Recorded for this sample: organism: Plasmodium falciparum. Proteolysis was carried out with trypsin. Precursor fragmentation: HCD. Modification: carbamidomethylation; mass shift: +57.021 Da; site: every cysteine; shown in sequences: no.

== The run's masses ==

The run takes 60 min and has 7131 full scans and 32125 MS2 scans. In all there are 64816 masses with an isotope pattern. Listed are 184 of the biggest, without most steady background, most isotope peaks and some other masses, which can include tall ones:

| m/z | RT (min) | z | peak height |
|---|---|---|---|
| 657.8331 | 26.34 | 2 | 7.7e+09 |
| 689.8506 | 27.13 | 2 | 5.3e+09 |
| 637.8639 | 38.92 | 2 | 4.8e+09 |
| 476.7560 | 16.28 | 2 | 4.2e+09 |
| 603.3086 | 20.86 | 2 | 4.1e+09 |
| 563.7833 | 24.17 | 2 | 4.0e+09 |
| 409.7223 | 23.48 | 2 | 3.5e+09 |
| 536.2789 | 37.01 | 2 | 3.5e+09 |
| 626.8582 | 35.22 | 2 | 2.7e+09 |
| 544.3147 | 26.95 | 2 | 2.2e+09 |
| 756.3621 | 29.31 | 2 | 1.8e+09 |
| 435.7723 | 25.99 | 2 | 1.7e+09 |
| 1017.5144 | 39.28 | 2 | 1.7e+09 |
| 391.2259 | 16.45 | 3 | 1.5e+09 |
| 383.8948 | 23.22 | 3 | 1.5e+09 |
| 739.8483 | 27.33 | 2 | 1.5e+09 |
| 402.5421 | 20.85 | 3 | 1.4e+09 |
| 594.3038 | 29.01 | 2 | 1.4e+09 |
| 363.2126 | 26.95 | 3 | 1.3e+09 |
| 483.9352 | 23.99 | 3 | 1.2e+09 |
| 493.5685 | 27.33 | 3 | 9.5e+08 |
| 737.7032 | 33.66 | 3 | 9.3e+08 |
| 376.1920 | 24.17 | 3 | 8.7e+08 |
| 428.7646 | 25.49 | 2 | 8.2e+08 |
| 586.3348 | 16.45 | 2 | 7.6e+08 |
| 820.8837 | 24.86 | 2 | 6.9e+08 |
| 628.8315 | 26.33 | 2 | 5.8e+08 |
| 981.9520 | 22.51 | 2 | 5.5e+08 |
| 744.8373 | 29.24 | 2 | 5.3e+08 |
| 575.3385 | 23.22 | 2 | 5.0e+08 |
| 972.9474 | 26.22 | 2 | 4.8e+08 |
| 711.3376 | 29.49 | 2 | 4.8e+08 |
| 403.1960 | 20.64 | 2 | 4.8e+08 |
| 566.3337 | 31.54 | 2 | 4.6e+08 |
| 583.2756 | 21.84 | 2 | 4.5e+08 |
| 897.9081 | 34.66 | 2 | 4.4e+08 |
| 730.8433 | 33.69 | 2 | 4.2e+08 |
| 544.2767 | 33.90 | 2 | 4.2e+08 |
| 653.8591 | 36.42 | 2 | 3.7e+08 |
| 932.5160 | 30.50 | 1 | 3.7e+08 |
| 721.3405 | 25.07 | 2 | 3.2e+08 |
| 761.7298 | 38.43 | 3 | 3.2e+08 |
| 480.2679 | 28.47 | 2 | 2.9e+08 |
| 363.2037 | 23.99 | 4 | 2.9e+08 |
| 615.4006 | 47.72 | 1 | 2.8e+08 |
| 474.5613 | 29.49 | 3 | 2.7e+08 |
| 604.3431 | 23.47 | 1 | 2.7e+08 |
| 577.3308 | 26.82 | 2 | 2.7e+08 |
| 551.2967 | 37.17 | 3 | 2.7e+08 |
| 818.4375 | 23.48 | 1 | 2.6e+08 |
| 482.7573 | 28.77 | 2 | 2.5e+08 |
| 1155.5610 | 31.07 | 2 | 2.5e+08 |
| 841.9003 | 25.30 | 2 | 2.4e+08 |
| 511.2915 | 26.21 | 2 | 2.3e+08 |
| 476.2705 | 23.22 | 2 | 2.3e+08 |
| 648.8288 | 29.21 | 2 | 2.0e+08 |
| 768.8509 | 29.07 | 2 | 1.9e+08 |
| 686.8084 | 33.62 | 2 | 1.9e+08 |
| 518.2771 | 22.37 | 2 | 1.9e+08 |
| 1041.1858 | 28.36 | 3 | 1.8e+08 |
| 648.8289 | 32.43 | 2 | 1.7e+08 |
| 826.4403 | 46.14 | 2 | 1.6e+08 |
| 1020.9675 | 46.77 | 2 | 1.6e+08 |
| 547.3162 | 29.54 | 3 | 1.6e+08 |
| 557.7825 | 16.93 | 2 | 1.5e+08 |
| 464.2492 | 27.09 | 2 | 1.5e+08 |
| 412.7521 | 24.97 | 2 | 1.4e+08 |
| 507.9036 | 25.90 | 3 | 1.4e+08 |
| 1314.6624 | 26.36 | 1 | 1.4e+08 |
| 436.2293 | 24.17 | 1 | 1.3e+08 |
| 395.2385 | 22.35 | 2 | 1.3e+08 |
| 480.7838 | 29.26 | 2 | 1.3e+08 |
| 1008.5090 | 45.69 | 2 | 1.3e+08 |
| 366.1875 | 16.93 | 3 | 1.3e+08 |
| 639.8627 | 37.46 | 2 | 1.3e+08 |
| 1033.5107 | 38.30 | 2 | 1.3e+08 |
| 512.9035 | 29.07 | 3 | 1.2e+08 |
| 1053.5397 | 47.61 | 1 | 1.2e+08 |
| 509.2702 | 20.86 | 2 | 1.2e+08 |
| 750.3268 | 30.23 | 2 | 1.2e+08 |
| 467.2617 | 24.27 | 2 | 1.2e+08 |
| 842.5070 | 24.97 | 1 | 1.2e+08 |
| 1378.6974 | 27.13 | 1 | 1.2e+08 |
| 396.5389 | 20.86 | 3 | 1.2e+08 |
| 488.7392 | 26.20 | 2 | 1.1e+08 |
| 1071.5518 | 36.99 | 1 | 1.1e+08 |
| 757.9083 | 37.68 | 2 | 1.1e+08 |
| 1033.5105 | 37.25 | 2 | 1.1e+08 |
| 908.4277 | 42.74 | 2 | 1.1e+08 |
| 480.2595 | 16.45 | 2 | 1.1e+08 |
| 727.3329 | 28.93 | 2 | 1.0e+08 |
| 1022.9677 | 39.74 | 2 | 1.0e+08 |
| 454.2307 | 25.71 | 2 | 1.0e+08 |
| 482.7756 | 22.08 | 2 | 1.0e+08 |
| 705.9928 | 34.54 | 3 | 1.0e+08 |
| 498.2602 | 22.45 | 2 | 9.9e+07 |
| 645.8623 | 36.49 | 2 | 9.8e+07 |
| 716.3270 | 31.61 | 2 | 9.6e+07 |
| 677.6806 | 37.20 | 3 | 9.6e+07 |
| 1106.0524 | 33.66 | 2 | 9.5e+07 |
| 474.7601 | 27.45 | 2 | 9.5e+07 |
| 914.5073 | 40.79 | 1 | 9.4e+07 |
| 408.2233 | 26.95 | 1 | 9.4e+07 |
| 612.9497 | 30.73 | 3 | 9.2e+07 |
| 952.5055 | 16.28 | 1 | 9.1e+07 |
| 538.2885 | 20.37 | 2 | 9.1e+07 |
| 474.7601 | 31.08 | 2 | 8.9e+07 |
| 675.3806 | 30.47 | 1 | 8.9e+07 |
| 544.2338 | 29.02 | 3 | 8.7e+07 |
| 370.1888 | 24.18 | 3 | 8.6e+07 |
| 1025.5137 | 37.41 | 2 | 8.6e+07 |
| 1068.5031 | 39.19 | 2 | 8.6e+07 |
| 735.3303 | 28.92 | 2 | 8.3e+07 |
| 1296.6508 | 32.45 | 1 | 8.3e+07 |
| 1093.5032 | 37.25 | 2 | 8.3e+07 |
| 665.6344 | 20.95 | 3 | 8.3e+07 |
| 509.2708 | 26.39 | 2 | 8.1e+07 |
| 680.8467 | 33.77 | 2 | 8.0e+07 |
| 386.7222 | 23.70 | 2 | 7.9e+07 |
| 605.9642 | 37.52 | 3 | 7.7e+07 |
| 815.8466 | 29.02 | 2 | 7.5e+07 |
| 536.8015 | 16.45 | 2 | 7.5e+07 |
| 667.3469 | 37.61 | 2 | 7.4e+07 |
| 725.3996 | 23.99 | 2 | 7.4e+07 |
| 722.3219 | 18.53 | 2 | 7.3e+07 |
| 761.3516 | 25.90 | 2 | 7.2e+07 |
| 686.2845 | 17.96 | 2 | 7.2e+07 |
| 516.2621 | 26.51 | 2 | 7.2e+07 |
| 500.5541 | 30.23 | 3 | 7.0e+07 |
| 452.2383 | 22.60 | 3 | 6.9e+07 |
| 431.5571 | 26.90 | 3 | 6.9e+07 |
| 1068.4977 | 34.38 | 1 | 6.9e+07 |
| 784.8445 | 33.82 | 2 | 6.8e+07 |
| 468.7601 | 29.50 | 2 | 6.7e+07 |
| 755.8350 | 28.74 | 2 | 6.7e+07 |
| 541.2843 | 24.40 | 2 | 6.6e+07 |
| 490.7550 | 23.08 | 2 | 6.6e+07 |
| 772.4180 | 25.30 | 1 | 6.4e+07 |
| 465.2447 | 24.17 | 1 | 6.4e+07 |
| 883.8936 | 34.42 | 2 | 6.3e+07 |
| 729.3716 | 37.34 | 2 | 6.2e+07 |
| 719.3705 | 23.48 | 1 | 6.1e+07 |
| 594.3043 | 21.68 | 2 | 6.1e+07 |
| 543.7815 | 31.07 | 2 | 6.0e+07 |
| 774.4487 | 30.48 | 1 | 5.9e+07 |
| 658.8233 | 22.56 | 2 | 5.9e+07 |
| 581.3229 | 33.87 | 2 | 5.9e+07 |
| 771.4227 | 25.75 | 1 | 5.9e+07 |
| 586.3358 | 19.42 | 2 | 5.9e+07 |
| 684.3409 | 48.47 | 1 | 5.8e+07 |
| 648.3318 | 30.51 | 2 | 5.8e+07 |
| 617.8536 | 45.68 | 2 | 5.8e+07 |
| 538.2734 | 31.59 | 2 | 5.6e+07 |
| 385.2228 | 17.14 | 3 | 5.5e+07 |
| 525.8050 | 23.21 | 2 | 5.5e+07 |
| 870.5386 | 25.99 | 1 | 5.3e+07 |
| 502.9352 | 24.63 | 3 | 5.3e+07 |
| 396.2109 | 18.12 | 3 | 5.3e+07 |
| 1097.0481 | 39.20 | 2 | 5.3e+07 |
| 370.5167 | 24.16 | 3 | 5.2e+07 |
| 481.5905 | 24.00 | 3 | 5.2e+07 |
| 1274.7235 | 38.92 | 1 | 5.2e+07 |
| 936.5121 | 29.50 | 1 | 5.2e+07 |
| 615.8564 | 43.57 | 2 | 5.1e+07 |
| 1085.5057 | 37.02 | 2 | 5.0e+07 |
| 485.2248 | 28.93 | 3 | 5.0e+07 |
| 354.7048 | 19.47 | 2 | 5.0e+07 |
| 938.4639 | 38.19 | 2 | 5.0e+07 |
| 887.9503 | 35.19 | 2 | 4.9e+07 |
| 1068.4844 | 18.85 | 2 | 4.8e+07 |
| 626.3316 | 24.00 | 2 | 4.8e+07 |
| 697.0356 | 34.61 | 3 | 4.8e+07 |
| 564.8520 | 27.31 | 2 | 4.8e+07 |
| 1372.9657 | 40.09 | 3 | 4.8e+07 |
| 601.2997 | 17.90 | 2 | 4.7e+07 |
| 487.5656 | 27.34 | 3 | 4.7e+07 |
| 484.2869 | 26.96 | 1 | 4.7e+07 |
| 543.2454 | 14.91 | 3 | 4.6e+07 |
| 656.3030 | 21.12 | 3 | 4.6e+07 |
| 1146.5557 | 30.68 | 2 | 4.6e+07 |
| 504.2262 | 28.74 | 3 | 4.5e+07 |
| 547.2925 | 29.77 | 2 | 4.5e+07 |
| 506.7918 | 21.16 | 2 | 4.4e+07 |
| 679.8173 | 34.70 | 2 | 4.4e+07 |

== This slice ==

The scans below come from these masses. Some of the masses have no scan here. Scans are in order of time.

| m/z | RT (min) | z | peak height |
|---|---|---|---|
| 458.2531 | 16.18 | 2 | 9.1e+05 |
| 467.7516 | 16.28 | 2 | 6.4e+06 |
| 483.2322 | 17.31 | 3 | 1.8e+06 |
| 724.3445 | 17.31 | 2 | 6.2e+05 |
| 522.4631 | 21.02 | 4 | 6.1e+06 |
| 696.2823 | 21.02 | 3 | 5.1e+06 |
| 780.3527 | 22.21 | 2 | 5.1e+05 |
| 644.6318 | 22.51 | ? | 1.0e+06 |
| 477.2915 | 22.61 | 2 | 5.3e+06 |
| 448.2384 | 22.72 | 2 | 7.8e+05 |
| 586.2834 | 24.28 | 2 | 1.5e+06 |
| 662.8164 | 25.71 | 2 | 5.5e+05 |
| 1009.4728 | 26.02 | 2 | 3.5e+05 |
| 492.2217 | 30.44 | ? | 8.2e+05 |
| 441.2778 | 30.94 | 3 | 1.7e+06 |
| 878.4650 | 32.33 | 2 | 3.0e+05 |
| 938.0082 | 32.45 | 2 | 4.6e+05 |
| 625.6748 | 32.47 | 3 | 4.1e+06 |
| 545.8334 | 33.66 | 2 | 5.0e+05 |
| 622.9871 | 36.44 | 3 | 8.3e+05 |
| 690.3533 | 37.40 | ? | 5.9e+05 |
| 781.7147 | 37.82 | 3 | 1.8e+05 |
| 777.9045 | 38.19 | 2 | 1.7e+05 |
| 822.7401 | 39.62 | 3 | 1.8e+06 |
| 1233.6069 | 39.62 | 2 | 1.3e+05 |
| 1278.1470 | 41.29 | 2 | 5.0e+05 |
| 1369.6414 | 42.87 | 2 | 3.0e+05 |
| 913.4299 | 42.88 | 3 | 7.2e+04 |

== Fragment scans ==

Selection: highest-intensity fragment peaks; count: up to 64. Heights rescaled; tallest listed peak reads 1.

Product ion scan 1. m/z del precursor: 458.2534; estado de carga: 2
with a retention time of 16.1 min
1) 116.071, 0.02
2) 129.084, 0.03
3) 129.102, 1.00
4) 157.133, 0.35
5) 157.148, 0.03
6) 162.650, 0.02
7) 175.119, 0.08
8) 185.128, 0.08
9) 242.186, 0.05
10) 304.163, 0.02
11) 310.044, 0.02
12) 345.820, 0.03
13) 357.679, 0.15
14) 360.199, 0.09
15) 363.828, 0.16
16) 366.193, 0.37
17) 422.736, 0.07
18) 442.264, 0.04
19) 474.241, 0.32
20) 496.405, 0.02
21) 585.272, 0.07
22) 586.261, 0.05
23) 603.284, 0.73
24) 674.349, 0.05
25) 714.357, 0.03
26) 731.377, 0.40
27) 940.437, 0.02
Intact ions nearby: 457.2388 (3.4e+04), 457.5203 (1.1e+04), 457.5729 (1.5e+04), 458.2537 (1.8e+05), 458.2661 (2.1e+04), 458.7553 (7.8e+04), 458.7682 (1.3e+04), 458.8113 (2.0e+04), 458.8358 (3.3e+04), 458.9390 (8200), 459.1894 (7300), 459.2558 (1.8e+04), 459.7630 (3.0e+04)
Annotation: y1 +R at 175.119 | y4 +GAG at 360.199 | y6 +GG at 474.241 | y7 +E at 603.284 | y8 +K at 731.377 | y8++ at 366.193 | b2 +LA at 185.128 | b4 +KE at 442.264 | y7-H2O at 585.272 | y7-NH3 at 586.261 | y8-NH3 at 714.357 | y8-NH3++ at 357.679 | a2 at 157.133
Sequences that fit:
- LAKEGGGAGR (secure, 98%)

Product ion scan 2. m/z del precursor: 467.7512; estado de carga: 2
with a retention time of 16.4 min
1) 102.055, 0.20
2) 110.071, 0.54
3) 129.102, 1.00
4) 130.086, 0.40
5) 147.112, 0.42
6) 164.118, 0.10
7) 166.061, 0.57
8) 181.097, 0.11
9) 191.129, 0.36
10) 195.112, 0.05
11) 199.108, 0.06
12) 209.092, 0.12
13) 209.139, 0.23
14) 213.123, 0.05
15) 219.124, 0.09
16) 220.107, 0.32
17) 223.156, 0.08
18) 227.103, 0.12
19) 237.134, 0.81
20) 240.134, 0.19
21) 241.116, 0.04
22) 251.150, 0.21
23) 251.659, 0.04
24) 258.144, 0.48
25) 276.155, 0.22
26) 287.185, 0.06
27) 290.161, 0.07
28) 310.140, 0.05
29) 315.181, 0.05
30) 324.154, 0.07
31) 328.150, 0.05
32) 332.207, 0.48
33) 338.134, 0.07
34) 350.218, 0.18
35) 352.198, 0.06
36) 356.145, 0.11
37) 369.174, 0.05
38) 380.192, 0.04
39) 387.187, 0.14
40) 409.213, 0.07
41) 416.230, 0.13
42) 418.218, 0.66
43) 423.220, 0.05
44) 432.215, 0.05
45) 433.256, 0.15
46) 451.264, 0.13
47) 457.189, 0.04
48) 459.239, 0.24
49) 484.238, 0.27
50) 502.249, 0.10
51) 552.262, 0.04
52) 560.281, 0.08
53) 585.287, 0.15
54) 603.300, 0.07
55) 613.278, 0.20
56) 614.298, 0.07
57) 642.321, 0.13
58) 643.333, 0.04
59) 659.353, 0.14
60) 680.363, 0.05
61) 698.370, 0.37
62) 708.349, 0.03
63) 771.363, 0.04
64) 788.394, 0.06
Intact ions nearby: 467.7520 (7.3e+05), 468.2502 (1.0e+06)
Annotation: y1 +K at 147.112 | y2 +E at 276.155 | y3 +E[Dehydrated] at 387.187 | y4 +P at 484.238 | y5 +T at 585.287 | y6 +L at 698.370 | y7++ +H at 418.218 | b2 +VH at 237.134 | b3 +L at 350.218 | b4 +T at 451.264 | b6 +PE[Dehydrated] at 659.353 | b7 +E at 788.394 | y1-H2O at 129.102 | y1-NH3 at 130.086 | y2-H2O at 258.144 | y3-H2O at 369.174 | y6-H2O at 680.363 | y7-H2O++ at 409.213 | b2-H2O at 219.124 | b3-H2O at 332.207 | b4-H2O at 433.256 | a2 at 209.139 | parent-NH3++ at 459.239 | int. PE[Dehydrated]-CO at 181.097 | int. TP at 199.108 | int. PE[Dehydrated] at 209.092 | int. HL-CO at 223.156 | int. HL at 251.150 | int. TPE[Dehydrated] at 310.140 | int. PE[Dehydrated]E at 338.134 | int. HLT at 352.198 | int. LTPE[Dehydrated] at 423.220 | imm. E at 102.055 | imm. H at 110.071
Sequences that fit:
- VHLTPE[Dehydrated]EK (favoured, 70%)
- VHLTPEE[Dehydrated]K (outside chance, 10%)
- VHLT[Dehydrated]PEEK (outside chance, 5%)

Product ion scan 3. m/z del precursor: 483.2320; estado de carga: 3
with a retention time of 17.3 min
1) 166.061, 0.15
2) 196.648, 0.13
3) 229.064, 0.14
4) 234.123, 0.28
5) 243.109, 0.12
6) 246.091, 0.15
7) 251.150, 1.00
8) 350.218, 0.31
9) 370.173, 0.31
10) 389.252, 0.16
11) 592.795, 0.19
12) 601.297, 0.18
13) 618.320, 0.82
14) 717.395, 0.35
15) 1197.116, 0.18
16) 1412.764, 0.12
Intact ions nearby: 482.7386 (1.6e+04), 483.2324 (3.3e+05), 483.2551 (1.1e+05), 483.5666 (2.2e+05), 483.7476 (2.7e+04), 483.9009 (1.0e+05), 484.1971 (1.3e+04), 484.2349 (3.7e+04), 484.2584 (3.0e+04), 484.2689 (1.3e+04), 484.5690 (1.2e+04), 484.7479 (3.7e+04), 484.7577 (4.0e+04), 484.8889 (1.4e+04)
Annotation: y3 +NKK at 389.252 | y5 +ND at 618.320 | y6 +V at 717.395 | b2 +MN at 246.091 | y5-NH3 at 601.297 | y10-H2O++ at 592.795 | b2-NH3 at 229.064 | int. NQ at 243.109
Sequences that fit:
- MNQEDLVNDNKK (probable, 90%)

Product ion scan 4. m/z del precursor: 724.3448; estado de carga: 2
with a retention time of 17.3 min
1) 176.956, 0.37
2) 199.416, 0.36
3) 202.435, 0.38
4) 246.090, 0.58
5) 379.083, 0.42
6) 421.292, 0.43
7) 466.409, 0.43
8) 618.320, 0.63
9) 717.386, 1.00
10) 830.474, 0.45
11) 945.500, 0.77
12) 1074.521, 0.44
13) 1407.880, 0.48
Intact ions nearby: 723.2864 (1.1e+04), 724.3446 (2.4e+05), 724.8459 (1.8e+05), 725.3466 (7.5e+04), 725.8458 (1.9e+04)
The same neutral mass as scan 3, in a different charge state and at about the same time. The peaks in common include scan 3's b2, y5 and y6.
Annotation: y5 at 618.320 | y6 +V at 717.386 | y7 +L at 830.474 | y8 +D at 945.500 | b2 +MN at 246.090
Sequences that fit:
- MNQEDLVNDNKK (secure, 99%)

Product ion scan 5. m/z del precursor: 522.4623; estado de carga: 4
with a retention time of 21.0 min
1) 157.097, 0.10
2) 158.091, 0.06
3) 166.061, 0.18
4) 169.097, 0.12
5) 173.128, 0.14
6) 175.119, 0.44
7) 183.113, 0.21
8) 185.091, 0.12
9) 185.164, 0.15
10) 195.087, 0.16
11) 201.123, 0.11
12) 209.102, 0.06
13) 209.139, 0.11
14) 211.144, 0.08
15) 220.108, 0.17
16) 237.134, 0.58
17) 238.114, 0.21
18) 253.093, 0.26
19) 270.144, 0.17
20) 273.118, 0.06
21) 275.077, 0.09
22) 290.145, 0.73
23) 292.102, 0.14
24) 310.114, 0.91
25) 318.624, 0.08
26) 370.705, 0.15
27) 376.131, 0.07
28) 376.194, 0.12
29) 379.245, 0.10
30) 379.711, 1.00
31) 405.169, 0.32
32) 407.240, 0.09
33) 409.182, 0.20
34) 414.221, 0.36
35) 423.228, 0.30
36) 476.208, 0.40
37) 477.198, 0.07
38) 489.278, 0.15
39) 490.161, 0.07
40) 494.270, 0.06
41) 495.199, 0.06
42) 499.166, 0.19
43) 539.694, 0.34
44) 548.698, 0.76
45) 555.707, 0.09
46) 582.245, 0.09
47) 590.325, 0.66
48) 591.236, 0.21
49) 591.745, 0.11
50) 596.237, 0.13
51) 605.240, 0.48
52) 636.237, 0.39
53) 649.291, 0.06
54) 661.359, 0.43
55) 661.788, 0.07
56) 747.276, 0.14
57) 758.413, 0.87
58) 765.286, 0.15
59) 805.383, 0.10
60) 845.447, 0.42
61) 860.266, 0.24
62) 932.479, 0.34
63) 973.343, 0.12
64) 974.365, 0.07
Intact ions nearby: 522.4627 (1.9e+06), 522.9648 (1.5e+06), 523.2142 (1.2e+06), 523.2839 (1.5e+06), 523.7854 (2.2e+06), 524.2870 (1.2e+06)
Annotation: y1 +R at 175.119 | y2 +D at 290.145 | y3 +D at 405.169 | y4 +A at 476.208 | y5 +C at 636.237 | y5++ at 318.624 | y6 +E at 765.286 | y10++ at 582.245 | b2 +VH at 237.134 | b9++ at 548.698 | b10++ +L at 605.240 | b11++ +L at 661.788 | y1-NH3 at 158.091 | y2-NH3 at 273.118 | y5-NH3++ at 310.114 | y6-H2O at 747.276 | b9-H2O++ at 539.694 | b10-H2O++ at 596.237 | a2 at 209.139 | int. HG at 195.087
Sequences that fit:
- VHTECCHGDLLECADDR (secure, 99%)
Likely interfering peptide: LSSPATLNSR/2 at m/z 523.28, with b2 at 201.123 | y3 at 376.194 | y4 at 489.278 | y5 at 590.325 | y6 at 661.359 | y7 at 758.413 | y8 at 845.447 | y9 at 932.479

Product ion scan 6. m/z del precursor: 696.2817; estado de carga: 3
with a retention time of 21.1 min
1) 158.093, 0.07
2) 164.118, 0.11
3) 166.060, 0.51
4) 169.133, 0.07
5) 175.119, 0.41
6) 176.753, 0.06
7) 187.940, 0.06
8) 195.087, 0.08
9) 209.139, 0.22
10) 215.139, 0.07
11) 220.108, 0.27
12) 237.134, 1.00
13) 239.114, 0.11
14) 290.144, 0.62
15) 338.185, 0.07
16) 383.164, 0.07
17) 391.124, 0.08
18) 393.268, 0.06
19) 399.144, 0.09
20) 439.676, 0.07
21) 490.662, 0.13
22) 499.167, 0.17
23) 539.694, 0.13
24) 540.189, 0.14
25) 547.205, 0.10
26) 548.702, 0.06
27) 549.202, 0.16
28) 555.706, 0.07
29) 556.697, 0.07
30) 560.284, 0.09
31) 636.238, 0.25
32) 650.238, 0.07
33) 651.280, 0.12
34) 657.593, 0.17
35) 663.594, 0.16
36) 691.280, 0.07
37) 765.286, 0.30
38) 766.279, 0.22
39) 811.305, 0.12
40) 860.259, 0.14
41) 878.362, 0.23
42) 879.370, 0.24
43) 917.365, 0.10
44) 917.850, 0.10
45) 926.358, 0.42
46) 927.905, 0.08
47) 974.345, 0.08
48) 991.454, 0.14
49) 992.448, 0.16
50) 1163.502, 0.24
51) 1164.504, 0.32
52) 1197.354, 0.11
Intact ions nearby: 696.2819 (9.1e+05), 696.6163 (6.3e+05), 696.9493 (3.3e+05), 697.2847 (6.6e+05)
Same neutral mass as scan 5, at another charge and at about the same time. Recurring here: that scan's b2, b9++, y1, y2, y5 and y6.
Annotation: y1 +R at 175.119 | y2 +D at 290.144 | y5 +CAD at 636.238 | y6 +E at 765.286 | y7 +L at 878.362 | y8 +L at 991.454 | y10 +GD at 1163.502 | b2 +VH at 237.134 | b3 +T at 338.185 | b9++ at 548.702 | y1-NH3 at 158.093 | b9-H2O++ at 539.694 | a2 at 209.139 | int. HG at 195.087 | int. HT at 239.114 | y7 iso1 at 879.370 | y10 iso1 at 1164.504
Sequences that fit:
- VHTECCHGDLLECADDR (secure, 99%)

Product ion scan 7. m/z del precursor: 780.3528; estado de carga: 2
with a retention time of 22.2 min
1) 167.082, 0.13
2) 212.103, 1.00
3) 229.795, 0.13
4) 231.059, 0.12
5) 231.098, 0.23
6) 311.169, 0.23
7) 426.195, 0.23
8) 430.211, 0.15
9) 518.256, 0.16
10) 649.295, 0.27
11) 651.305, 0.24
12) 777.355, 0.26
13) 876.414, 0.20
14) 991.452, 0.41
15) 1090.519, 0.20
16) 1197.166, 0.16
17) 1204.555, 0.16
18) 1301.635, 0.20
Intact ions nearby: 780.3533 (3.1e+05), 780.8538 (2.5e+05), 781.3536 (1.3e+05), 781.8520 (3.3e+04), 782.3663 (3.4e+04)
Annotation: y4 at 518.256 | y5 +M at 649.295 | y6 +Q at 777.355 | y7 +V at 876.414 | y8 +D at 991.452 | y9 +V at 1090.519 | y10 +N at 1204.555 | y11 +P at 1301.635 | y11++ at 651.305 | a2 at 231.098 | int. PN at 212.103 | int. PNV at 311.169 | int. PNVD at 426.195
Sequences that fit:
- EEPNVDVQMEQNK (secure, 99%)

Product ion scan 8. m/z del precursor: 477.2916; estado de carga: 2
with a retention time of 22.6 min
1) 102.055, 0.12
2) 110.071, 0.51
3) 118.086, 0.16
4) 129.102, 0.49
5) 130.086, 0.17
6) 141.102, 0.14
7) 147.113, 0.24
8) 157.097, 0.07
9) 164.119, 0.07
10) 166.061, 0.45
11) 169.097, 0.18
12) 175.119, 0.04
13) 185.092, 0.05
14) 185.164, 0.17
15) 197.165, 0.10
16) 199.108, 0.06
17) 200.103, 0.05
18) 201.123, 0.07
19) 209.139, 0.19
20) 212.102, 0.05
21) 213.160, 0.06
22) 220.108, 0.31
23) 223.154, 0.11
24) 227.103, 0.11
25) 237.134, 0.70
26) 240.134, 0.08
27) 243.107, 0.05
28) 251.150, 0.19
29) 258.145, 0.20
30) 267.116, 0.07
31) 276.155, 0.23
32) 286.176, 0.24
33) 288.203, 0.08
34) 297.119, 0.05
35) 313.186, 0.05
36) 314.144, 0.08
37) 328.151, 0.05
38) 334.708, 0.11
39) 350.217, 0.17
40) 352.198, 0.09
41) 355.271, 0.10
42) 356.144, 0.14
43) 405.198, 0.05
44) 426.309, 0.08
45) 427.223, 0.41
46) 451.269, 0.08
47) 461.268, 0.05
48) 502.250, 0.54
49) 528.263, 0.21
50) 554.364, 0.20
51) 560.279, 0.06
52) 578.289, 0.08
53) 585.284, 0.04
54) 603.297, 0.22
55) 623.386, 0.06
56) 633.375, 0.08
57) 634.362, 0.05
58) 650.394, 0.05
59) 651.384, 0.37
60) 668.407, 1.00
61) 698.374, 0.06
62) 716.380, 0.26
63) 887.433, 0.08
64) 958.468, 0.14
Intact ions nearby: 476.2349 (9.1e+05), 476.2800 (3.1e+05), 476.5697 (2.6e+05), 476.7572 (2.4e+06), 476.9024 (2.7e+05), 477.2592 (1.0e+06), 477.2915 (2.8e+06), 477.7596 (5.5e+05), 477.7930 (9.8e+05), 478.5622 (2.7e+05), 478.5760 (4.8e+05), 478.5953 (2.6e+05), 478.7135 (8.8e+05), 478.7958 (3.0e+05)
Annotation: y1 +V at 118.086 | y3 +PA at 286.176 | b3 +KII at 355.271 | b4 +A at 426.309 | b5 +Q at 554.364 | b6 +N at 668.407 | b6++ at 334.708 | b6-H2O at 650.394 | b6-NH3 at 651.384 | int. IAQ at 313.186 | int. AQN at 314.144
Sequences that fit:
- KIIAQNPAV (secure, 99%)

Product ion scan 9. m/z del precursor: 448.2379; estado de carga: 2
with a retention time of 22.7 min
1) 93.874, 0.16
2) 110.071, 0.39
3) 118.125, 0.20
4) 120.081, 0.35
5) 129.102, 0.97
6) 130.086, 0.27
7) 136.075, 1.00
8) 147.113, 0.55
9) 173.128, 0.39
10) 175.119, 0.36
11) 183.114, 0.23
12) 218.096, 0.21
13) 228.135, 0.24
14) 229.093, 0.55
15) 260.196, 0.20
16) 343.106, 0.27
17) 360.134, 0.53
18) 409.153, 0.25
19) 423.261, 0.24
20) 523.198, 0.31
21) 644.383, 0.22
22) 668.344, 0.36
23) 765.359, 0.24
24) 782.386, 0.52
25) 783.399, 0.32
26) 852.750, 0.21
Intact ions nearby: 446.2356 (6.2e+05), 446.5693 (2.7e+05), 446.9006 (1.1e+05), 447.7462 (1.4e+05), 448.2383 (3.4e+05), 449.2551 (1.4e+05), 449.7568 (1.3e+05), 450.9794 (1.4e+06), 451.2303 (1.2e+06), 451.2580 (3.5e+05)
Annotation: y1 +K at 147.113 | y2 +I at 260.196 | y3 +Y at 423.261 | y5 +NM at 668.344 | y6 +N at 782.386 | b2 +IN at 228.135 | y1-H2O at 129.102 | y1-NH3 at 130.086 | y6-NH3 at 765.359 | int. NNM at 360.134 | int. NMY at 409.153 | int. NNMY at 523.198 | imm. Y at 136.075
Sequences that fit:
- INNMYIK (secure, 98%)

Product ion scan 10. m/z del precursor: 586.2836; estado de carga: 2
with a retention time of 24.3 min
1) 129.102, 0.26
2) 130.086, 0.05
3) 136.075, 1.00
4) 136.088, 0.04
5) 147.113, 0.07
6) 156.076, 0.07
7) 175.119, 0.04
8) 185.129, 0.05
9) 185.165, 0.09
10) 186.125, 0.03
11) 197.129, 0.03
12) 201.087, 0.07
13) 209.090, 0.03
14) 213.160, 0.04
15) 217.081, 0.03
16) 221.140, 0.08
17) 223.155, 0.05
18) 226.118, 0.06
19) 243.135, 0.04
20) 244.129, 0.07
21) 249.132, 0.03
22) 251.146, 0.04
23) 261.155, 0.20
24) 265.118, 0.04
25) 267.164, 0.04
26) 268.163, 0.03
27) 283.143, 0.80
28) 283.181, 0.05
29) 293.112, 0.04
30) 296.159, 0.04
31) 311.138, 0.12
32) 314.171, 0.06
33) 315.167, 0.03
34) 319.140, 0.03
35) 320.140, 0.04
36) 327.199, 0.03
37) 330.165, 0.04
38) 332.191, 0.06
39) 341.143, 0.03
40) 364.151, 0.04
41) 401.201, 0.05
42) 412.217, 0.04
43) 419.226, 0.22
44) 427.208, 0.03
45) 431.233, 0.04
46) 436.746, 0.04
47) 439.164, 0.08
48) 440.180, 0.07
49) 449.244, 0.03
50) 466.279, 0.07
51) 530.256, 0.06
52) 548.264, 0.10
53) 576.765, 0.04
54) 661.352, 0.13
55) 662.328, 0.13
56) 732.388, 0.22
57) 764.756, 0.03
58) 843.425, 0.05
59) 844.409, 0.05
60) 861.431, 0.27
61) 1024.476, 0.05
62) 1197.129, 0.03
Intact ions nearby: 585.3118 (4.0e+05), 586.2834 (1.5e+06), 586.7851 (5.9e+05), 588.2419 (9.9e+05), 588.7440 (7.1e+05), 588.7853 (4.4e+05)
Annotation: y1 +K at 147.113 | y2 +N at 261.155 | y3 +A at 332.191 | y4 +S at 419.226 | y5 +E at 548.264 | y6 +L at 661.352 | y7 +A at 732.388 | y8 +E at 861.431 | y9 +Y at 1024.476 | b2 +FY at 311.138 | b3 +E at 440.180 | y1-H2O at 129.102 | y1-NH3 at 130.086 | y2-NH3 at 244.129 | y3-NH3 at 315.167 | y5-H2O at 530.256 | y8-H2O at 843.425 | y8-NH3 at 844.409 | a2 at 283.143 | int. AL at 185.129 | int. EA at 201.087 | int. ES at 217.081 | int. LE at 243.135 | int. YE-CO at 265.118 | int. YE at 293.112 | int. EAL-H2O at 296.159 | int. EAL at 314.171 | int. LES at 330.165 | int. YEA at 364.151 | int. ALES at 401.201 | imm. Y at 136.075
Sequences that fit:
- FYEALESANK (secure, 99%)

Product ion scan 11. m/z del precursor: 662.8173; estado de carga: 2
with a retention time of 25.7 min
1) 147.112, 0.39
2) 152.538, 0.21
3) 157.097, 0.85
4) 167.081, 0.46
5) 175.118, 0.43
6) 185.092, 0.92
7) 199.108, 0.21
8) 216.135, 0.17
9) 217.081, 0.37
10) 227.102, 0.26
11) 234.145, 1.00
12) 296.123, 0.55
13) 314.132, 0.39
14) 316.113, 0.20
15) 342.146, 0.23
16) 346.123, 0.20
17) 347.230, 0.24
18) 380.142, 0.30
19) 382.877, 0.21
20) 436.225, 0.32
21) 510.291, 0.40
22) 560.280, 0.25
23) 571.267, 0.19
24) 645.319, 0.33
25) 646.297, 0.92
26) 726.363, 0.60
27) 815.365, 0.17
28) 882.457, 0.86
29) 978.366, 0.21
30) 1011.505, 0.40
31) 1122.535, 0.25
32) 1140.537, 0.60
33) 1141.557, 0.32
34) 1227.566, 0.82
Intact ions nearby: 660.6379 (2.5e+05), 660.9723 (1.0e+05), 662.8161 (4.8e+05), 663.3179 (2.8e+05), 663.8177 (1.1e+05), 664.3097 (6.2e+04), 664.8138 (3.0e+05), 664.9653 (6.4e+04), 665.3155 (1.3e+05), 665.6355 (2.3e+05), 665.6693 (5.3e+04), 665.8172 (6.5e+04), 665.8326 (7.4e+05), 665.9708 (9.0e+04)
Annotation: y1 +K at 147.112 | y2 +S at 234.145 | y3 +L at 347.230 | y4 +Y at 510.291 | y6 +SE at 726.363 | y8 +GV at 882.457 | y9 +E at 1011.505 | y10 +E at 1140.537 | y11 +S at 1227.566 | b2 +PS at 185.092 | b3 +E at 314.132 | y2-H2O at 216.135 | y10-H2O at 1122.535 | b2-H2O at 167.081 | b3-H2O at 296.123 | a2 at 157.097 | int. SE at 217.081 | int. EEG at 316.113 | int. SEE at 346.123 | int. SEY at 380.142
Sequences that fit:
- PSEEGVSEYLSK (secure, 99%)

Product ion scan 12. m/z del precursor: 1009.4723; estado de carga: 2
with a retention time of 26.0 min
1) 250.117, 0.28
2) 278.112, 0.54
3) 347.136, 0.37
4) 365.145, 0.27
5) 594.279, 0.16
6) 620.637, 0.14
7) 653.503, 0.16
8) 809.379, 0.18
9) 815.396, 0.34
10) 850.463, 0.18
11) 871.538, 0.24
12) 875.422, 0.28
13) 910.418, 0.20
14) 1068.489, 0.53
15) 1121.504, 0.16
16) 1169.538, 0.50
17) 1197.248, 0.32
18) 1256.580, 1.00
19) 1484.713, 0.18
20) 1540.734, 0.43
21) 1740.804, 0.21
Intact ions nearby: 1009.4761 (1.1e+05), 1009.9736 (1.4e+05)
Annotation: y6 at 594.279 | y8 +SQ at 809.379 | y9 +T at 910.418 | y11 +GT at 1068.489 | y12 +T at 1169.538 | y13 +S at 1256.580 | y16 +GNL at 1540.734 | y18 +SL at 1740.804 | b2 +NY at 278.112 | b3 +S at 365.145 | b3-H2O at 347.136 | a2 at 250.117
Sequences that fit:
- NYSLGNLSTGTTSQGSTSSR (probable, 90%)

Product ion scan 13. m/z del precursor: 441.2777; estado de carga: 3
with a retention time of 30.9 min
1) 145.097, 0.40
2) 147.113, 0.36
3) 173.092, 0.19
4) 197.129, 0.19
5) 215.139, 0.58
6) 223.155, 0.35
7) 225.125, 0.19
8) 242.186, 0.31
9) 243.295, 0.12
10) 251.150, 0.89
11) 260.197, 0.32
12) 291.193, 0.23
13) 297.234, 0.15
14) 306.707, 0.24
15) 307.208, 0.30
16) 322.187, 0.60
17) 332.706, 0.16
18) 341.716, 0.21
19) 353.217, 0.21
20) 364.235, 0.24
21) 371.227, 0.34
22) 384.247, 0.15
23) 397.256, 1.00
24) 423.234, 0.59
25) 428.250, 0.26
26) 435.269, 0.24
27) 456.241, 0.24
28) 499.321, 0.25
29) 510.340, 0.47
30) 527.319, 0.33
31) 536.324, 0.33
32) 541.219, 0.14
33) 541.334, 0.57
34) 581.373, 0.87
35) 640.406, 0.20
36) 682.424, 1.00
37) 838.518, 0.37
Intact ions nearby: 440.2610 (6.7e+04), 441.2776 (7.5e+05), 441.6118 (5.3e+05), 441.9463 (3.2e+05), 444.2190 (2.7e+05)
Annotation: y1 +K at 147.113 | y2 +I at 260.197 | y3 +H at 397.256 | y4 +I at 510.340 | y5 +A at 581.373 | y5++ at 291.193 | y6 +T at 682.424 | y6++ at 341.716 | y8 +GV at 838.518 | b2 +LK at 242.186 | b3 +E at 371.227 | b5 +LG at 541.334 | b6 +V at 640.406 | b3-H2O at 353.217 | int. TA-CO at 145.097 | int. TA at 173.092 | int. IH-CO at 223.155 | int. IH at 251.150 | int. AIH at 322.187 | int. IHI at 364.235 | int. TAIH at 423.234 | int. KELG at 428.250 | int. AIHI at 435.269
Sequences that fit:
- LKELGVTAIHIK (secure, 99%)

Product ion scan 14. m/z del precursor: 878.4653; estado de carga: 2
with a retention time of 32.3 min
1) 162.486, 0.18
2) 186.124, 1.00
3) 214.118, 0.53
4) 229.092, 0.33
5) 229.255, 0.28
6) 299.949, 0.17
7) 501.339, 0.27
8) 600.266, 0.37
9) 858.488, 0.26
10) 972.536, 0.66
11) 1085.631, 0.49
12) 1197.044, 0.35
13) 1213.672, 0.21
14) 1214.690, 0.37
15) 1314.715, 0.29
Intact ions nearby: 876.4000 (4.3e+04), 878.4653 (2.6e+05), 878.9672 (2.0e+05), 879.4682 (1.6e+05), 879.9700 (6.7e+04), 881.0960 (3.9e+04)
Annotation: y4 at 501.339 | y7 +EDI at 858.488 | y8 +N at 972.536 | y9 +I at 1085.631 | y10 +Q at 1213.672 | y11 +T at 1314.715 | b2 +NV at 214.118 | a2 at 186.124 | int. NN at 229.092
Sequences that fit:
- NVNNTQINEDIQIIK (secure, 99%)

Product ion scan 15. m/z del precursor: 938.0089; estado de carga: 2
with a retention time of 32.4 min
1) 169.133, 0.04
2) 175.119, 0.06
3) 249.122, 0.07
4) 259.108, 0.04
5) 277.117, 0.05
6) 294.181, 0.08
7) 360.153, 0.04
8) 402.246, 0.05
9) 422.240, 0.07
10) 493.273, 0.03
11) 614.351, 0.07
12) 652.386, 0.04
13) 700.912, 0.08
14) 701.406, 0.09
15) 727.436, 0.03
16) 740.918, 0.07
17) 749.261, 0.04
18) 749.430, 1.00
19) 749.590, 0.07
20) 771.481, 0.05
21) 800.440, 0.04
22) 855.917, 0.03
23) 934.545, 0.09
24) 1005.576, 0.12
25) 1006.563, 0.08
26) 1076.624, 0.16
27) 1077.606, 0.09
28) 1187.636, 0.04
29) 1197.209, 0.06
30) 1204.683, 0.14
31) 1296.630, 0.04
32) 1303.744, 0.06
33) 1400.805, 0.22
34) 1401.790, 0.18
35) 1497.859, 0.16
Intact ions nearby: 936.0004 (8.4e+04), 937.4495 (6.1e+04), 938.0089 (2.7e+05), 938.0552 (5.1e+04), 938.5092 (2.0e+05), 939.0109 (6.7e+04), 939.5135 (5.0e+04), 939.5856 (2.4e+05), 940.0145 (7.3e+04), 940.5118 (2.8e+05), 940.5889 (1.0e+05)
Annotation: y8 at 771.481 | y9 +Y at 934.545 | y10 +A at 1005.576 | y11 +A at 1076.624 | y12 +Q at 1204.683 | y13 +V at 1303.744 | y13++ at 652.386 | y14 +P at 1400.805 | y14++ at 700.912 | y15 +P at 1497.859 | y15++ at 749.430 | b2 +EF at 277.117 | y15-NH3++ at 740.918 | b2-H2O at 259.108 | a2 at 249.122
Sequences that fit:
- EFTPPVQAAYQKVVAGVA (probable, 90%)

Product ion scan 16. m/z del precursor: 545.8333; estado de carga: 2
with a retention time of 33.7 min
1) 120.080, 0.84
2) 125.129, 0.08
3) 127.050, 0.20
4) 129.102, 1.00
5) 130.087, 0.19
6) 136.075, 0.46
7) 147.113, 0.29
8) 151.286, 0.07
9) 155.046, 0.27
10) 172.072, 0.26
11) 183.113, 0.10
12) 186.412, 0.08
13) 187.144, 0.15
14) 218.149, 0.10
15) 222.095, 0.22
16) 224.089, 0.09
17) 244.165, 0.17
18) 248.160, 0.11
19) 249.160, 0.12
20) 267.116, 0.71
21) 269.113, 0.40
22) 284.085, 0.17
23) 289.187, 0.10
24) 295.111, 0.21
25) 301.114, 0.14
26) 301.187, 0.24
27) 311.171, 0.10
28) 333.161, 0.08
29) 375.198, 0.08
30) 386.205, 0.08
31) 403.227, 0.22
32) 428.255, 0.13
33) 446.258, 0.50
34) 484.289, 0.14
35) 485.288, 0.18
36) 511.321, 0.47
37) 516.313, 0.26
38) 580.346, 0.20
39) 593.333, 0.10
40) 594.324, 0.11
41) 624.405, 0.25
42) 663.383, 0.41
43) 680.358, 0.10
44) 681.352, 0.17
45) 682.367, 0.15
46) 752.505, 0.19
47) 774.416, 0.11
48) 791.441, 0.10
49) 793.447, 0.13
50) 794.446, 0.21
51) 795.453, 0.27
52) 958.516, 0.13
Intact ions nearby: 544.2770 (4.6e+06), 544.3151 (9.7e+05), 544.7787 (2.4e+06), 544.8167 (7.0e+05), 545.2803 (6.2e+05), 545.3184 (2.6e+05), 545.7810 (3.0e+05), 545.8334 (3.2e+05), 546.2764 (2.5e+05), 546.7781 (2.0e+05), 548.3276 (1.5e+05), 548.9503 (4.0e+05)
Annotation: y1 +K at 147.113 | y2 +P at 244.165 | y3 +G at 301.187 | y5 +PL at 511.321 | y6 +L at 624.405 | y7 +K at 752.505 | b5 at 580.346 | y1-H2O at 129.102 | y1-NH3 at 130.087 | a3 at 311.171
Sequences that fit:
- [Gln->pyro-Glu]-QNIKLPLGPK (secure, 99%)
Likely interfering peptide: M[Oxidation]FLSFPTTK/2 at m/z 544.28, with y2 at 248.160 | b2 at 295.111 | y4 at 446.258 | y5 at 593.333 | y6 at 680.358 | y7 at 793.447

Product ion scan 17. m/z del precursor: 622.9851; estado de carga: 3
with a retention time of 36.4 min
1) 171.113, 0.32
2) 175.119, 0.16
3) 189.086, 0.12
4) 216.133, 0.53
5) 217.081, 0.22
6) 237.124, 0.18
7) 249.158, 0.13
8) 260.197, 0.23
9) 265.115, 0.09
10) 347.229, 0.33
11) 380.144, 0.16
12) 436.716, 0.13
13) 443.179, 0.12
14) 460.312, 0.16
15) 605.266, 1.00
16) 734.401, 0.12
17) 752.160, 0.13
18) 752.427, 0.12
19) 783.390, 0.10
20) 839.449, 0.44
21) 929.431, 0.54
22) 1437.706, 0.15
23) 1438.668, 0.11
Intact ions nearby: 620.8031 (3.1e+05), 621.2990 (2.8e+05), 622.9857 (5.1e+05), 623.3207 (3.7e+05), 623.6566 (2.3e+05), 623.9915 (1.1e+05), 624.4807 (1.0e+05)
Annotation: y2 +KL at 260.197 | y3 +S at 347.229 | y4 +L at 460.312 | y7 +SEY at 839.449 | y13 at 1437.706 | b2 +VA at 171.113 | b8++ at 436.716 | b9 +G at 929.431 | y6-H2O at 734.401 | int. SE-CO at 189.086 | int. SK at 216.133 | int. SE at 217.081 | int. SEY at 380.144 | int. PSEE at 443.179
Sequences that fit:
- VAMKPSEEGVSEYLSKL (secure, 99%)

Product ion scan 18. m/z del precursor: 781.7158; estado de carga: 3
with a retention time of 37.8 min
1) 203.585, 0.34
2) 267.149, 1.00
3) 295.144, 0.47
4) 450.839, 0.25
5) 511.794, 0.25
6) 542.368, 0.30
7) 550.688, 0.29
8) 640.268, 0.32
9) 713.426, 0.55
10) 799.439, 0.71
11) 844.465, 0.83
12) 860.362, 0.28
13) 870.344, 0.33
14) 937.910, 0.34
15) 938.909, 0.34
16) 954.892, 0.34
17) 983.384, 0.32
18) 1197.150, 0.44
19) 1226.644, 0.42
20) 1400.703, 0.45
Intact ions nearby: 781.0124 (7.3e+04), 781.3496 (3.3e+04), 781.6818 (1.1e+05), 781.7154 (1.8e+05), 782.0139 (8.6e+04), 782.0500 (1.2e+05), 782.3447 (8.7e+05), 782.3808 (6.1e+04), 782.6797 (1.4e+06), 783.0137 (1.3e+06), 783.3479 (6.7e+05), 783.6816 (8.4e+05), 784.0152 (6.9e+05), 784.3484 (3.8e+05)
Annotation: no assignments
Sequences that fit: no confident match

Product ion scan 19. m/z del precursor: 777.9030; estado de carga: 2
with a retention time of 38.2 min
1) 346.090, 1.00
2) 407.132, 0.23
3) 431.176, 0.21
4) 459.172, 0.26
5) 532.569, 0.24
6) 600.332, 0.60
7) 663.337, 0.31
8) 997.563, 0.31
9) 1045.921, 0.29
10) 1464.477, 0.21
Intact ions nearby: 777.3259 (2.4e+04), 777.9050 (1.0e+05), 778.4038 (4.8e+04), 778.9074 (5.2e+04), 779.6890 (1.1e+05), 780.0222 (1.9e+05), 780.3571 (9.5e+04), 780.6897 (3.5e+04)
Annotation: y5 at 600.332 | y9 at 997.563 | b3 +DDD at 346.090 | b4 +L at 459.172 | a4 at 431.176
Sequences that fit:
- DDDLVIGNIPELNK (probable, 90%)

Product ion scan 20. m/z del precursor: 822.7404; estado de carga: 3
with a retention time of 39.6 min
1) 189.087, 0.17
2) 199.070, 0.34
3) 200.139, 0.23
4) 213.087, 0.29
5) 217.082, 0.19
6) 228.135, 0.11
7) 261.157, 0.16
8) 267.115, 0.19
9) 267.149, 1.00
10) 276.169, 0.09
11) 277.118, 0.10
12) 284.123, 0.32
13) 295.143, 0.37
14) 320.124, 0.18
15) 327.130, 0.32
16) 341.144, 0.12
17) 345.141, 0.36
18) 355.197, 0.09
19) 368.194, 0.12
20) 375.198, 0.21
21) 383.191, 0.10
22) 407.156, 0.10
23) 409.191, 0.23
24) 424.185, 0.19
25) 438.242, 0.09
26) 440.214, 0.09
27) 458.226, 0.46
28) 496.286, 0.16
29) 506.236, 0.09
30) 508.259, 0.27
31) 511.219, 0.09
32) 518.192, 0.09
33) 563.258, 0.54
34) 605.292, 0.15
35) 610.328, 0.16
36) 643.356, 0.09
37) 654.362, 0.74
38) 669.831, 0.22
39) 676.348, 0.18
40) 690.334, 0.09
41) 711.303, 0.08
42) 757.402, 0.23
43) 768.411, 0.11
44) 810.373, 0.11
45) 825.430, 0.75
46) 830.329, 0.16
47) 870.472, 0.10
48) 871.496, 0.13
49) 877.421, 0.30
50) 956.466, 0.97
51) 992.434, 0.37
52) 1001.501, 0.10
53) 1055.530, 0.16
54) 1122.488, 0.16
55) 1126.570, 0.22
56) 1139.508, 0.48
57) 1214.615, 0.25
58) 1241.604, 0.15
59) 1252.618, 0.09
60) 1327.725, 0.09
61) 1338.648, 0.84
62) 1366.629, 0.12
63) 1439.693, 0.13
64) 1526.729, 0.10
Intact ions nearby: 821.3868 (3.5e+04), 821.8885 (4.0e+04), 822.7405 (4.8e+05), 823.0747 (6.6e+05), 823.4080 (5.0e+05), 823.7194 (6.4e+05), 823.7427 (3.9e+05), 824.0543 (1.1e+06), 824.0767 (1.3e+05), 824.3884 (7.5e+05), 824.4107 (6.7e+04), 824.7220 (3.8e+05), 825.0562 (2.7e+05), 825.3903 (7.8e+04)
Annotation: y2 +NK at 261.157 | y3 +N at 375.198 | y4 +M at 506.236 | y5 +G at 563.258 | y6 +L at 676.348 | y8 +SN at 877.421 | y9 +D at 992.434 | y10 +F at 1139.508 | y11 +I at 1252.618 | y12 +N at 1366.629 | b2 +DT at 217.082 | b3 +Q at 345.141 | b4 +L at 458.226 | b5 +F at 605.292 | b9 at 1001.501 | b11 +VN at 1214.615 | b12 +I at 1327.725 | y10-NH3 at 1122.488 | y15-NH3++ at 810.373 | b2-H2O at 199.070 | b3-H2O at 327.130 | b4-H2O at 440.214 | a2 at 189.087 | int. PNGV at 368.194
Sequences that fit:
- DTQLFKPNGVNIFDSNLGMNNK (secure, 99%)

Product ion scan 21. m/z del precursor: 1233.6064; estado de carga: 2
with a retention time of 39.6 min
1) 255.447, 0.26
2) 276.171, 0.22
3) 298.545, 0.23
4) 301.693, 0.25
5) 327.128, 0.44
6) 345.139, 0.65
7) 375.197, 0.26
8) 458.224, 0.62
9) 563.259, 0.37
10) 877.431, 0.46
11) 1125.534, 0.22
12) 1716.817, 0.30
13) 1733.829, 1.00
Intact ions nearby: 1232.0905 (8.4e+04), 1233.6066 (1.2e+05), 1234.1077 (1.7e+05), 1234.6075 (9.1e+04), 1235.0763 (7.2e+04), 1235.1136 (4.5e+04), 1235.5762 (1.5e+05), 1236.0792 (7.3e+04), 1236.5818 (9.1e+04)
The same neutral mass as scan 20, at another charge and at about the same time. The peaks in common include that scan's b3, b4, y3, y5 and y8.
Annotation: y3 +NNK at 375.197 | y5 +GM at 563.259 | y8 +SNL at 877.431 | y16 at 1733.829 | b3 +DTQ at 345.139 | b4 +L at 458.224 | y16-NH3 at 1716.817 | b3-H2O at 327.128 | int. FK at 276.171
Sequences that fit:
- DTQLFKPNGVNIFDSNLGMNNK (probable, 90%)

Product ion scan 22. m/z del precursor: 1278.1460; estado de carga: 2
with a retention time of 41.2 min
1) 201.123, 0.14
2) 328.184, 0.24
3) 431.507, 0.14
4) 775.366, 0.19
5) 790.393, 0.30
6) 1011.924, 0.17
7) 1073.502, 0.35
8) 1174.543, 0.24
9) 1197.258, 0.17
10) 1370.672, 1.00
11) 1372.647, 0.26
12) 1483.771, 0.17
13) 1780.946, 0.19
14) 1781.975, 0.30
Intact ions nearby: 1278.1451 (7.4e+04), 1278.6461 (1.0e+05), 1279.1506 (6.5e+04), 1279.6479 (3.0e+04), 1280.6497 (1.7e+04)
Annotation: y7 at 790.393 | y10 +PGE at 1073.502 | y11 +T at 1174.543 | y13 +PV at 1370.672 | y14 +L at 1483.771 | y17 +PLS at 1780.946 | b3 +DIV at 328.184 | b7 at 775.366 | a2 at 201.123
Sequences that fit:
- DIVMTQSPLSLPVTPGEPASISCR (probable, 90%)

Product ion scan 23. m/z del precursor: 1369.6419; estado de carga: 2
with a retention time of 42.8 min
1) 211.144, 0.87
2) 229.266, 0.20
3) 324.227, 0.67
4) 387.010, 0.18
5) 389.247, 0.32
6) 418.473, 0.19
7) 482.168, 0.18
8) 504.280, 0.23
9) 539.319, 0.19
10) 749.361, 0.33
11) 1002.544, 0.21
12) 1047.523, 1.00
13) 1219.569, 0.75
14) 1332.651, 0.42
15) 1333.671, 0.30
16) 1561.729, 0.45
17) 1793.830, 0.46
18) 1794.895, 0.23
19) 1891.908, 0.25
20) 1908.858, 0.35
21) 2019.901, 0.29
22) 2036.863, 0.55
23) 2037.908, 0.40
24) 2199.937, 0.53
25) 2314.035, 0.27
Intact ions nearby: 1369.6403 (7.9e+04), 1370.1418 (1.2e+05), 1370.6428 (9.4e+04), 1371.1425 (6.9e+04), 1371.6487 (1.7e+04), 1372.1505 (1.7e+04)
Annotation: y3 +TLR at 389.247 | y4 +D at 504.280 | y6 +NM at 749.361 | y9 +GLQ at 1047.523 | y11 +GD at 1219.569 | y12 +L at 1332.651 | y14 +ND at 1561.729 | y16 +TM at 1793.830 | y17 +D at 1908.858 | y18 +Q at 2036.863 | y19 +Y at 2199.937 | b5 at 539.319 | y18-NH3 at 2019.901 | int. PL at 211.144 | int. PLL at 324.227
Sequences that fit:
- NTPLLYQDTMNDLGDGLQNMDTLR (probable, 90%)

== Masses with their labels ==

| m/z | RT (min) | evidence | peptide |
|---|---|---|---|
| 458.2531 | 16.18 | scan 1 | LAKEGGGAGR |
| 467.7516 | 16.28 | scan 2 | VHLTPE[Dehydrated]EK (site uncertain) |
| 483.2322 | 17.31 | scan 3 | MNQEDLVNDNKK |
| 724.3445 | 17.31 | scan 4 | MNQEDLVNDNKK |
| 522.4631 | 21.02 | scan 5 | VHTECCHGDLLECADDR |
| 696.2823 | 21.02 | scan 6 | VHTECCHGDLLECADDR |
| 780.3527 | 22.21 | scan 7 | EEPNVDVQMEQNK |
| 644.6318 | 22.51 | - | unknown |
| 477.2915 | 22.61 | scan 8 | KIIAQNPAV |
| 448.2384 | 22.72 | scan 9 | INNMYIK |
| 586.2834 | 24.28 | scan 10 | FYEALESANK |
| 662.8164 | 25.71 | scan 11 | PSEEGVSEYLSK |
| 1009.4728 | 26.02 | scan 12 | NYSLGNLSTGTTSQGSTSSR |
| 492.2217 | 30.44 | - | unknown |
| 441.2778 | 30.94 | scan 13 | LKELGVTAIHIK |
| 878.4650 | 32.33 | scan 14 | NVNNTQINEDIQIIK |
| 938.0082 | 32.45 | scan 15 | EFTPPVQAAYQKVVAGVA |
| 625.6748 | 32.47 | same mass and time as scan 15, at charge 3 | EFTPPVQAAYQKVVAGVA |
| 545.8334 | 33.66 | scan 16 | [Gln->pyro-Glu]-QNIKLPLGPK |
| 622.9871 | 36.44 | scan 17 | VAMKPSEEGVSEYLSKL |
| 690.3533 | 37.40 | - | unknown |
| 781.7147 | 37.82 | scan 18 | unknown |
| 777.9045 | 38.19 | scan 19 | DDDLVIGNIPELNK |
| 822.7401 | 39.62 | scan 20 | DTQLFKPNGVNIFDSNLGMNNK |
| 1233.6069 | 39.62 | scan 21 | DTQLFKPNGVNIFDSNLGMNNK |
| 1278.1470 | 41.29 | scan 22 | DIVMTQSPLSLPVTPGEPASISCR |
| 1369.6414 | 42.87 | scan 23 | NTPLLYQDTMNDLGDGLQNMDTLR |
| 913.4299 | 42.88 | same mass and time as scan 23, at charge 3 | NTPLLYQDTMNDLGDGLQNMDTLR |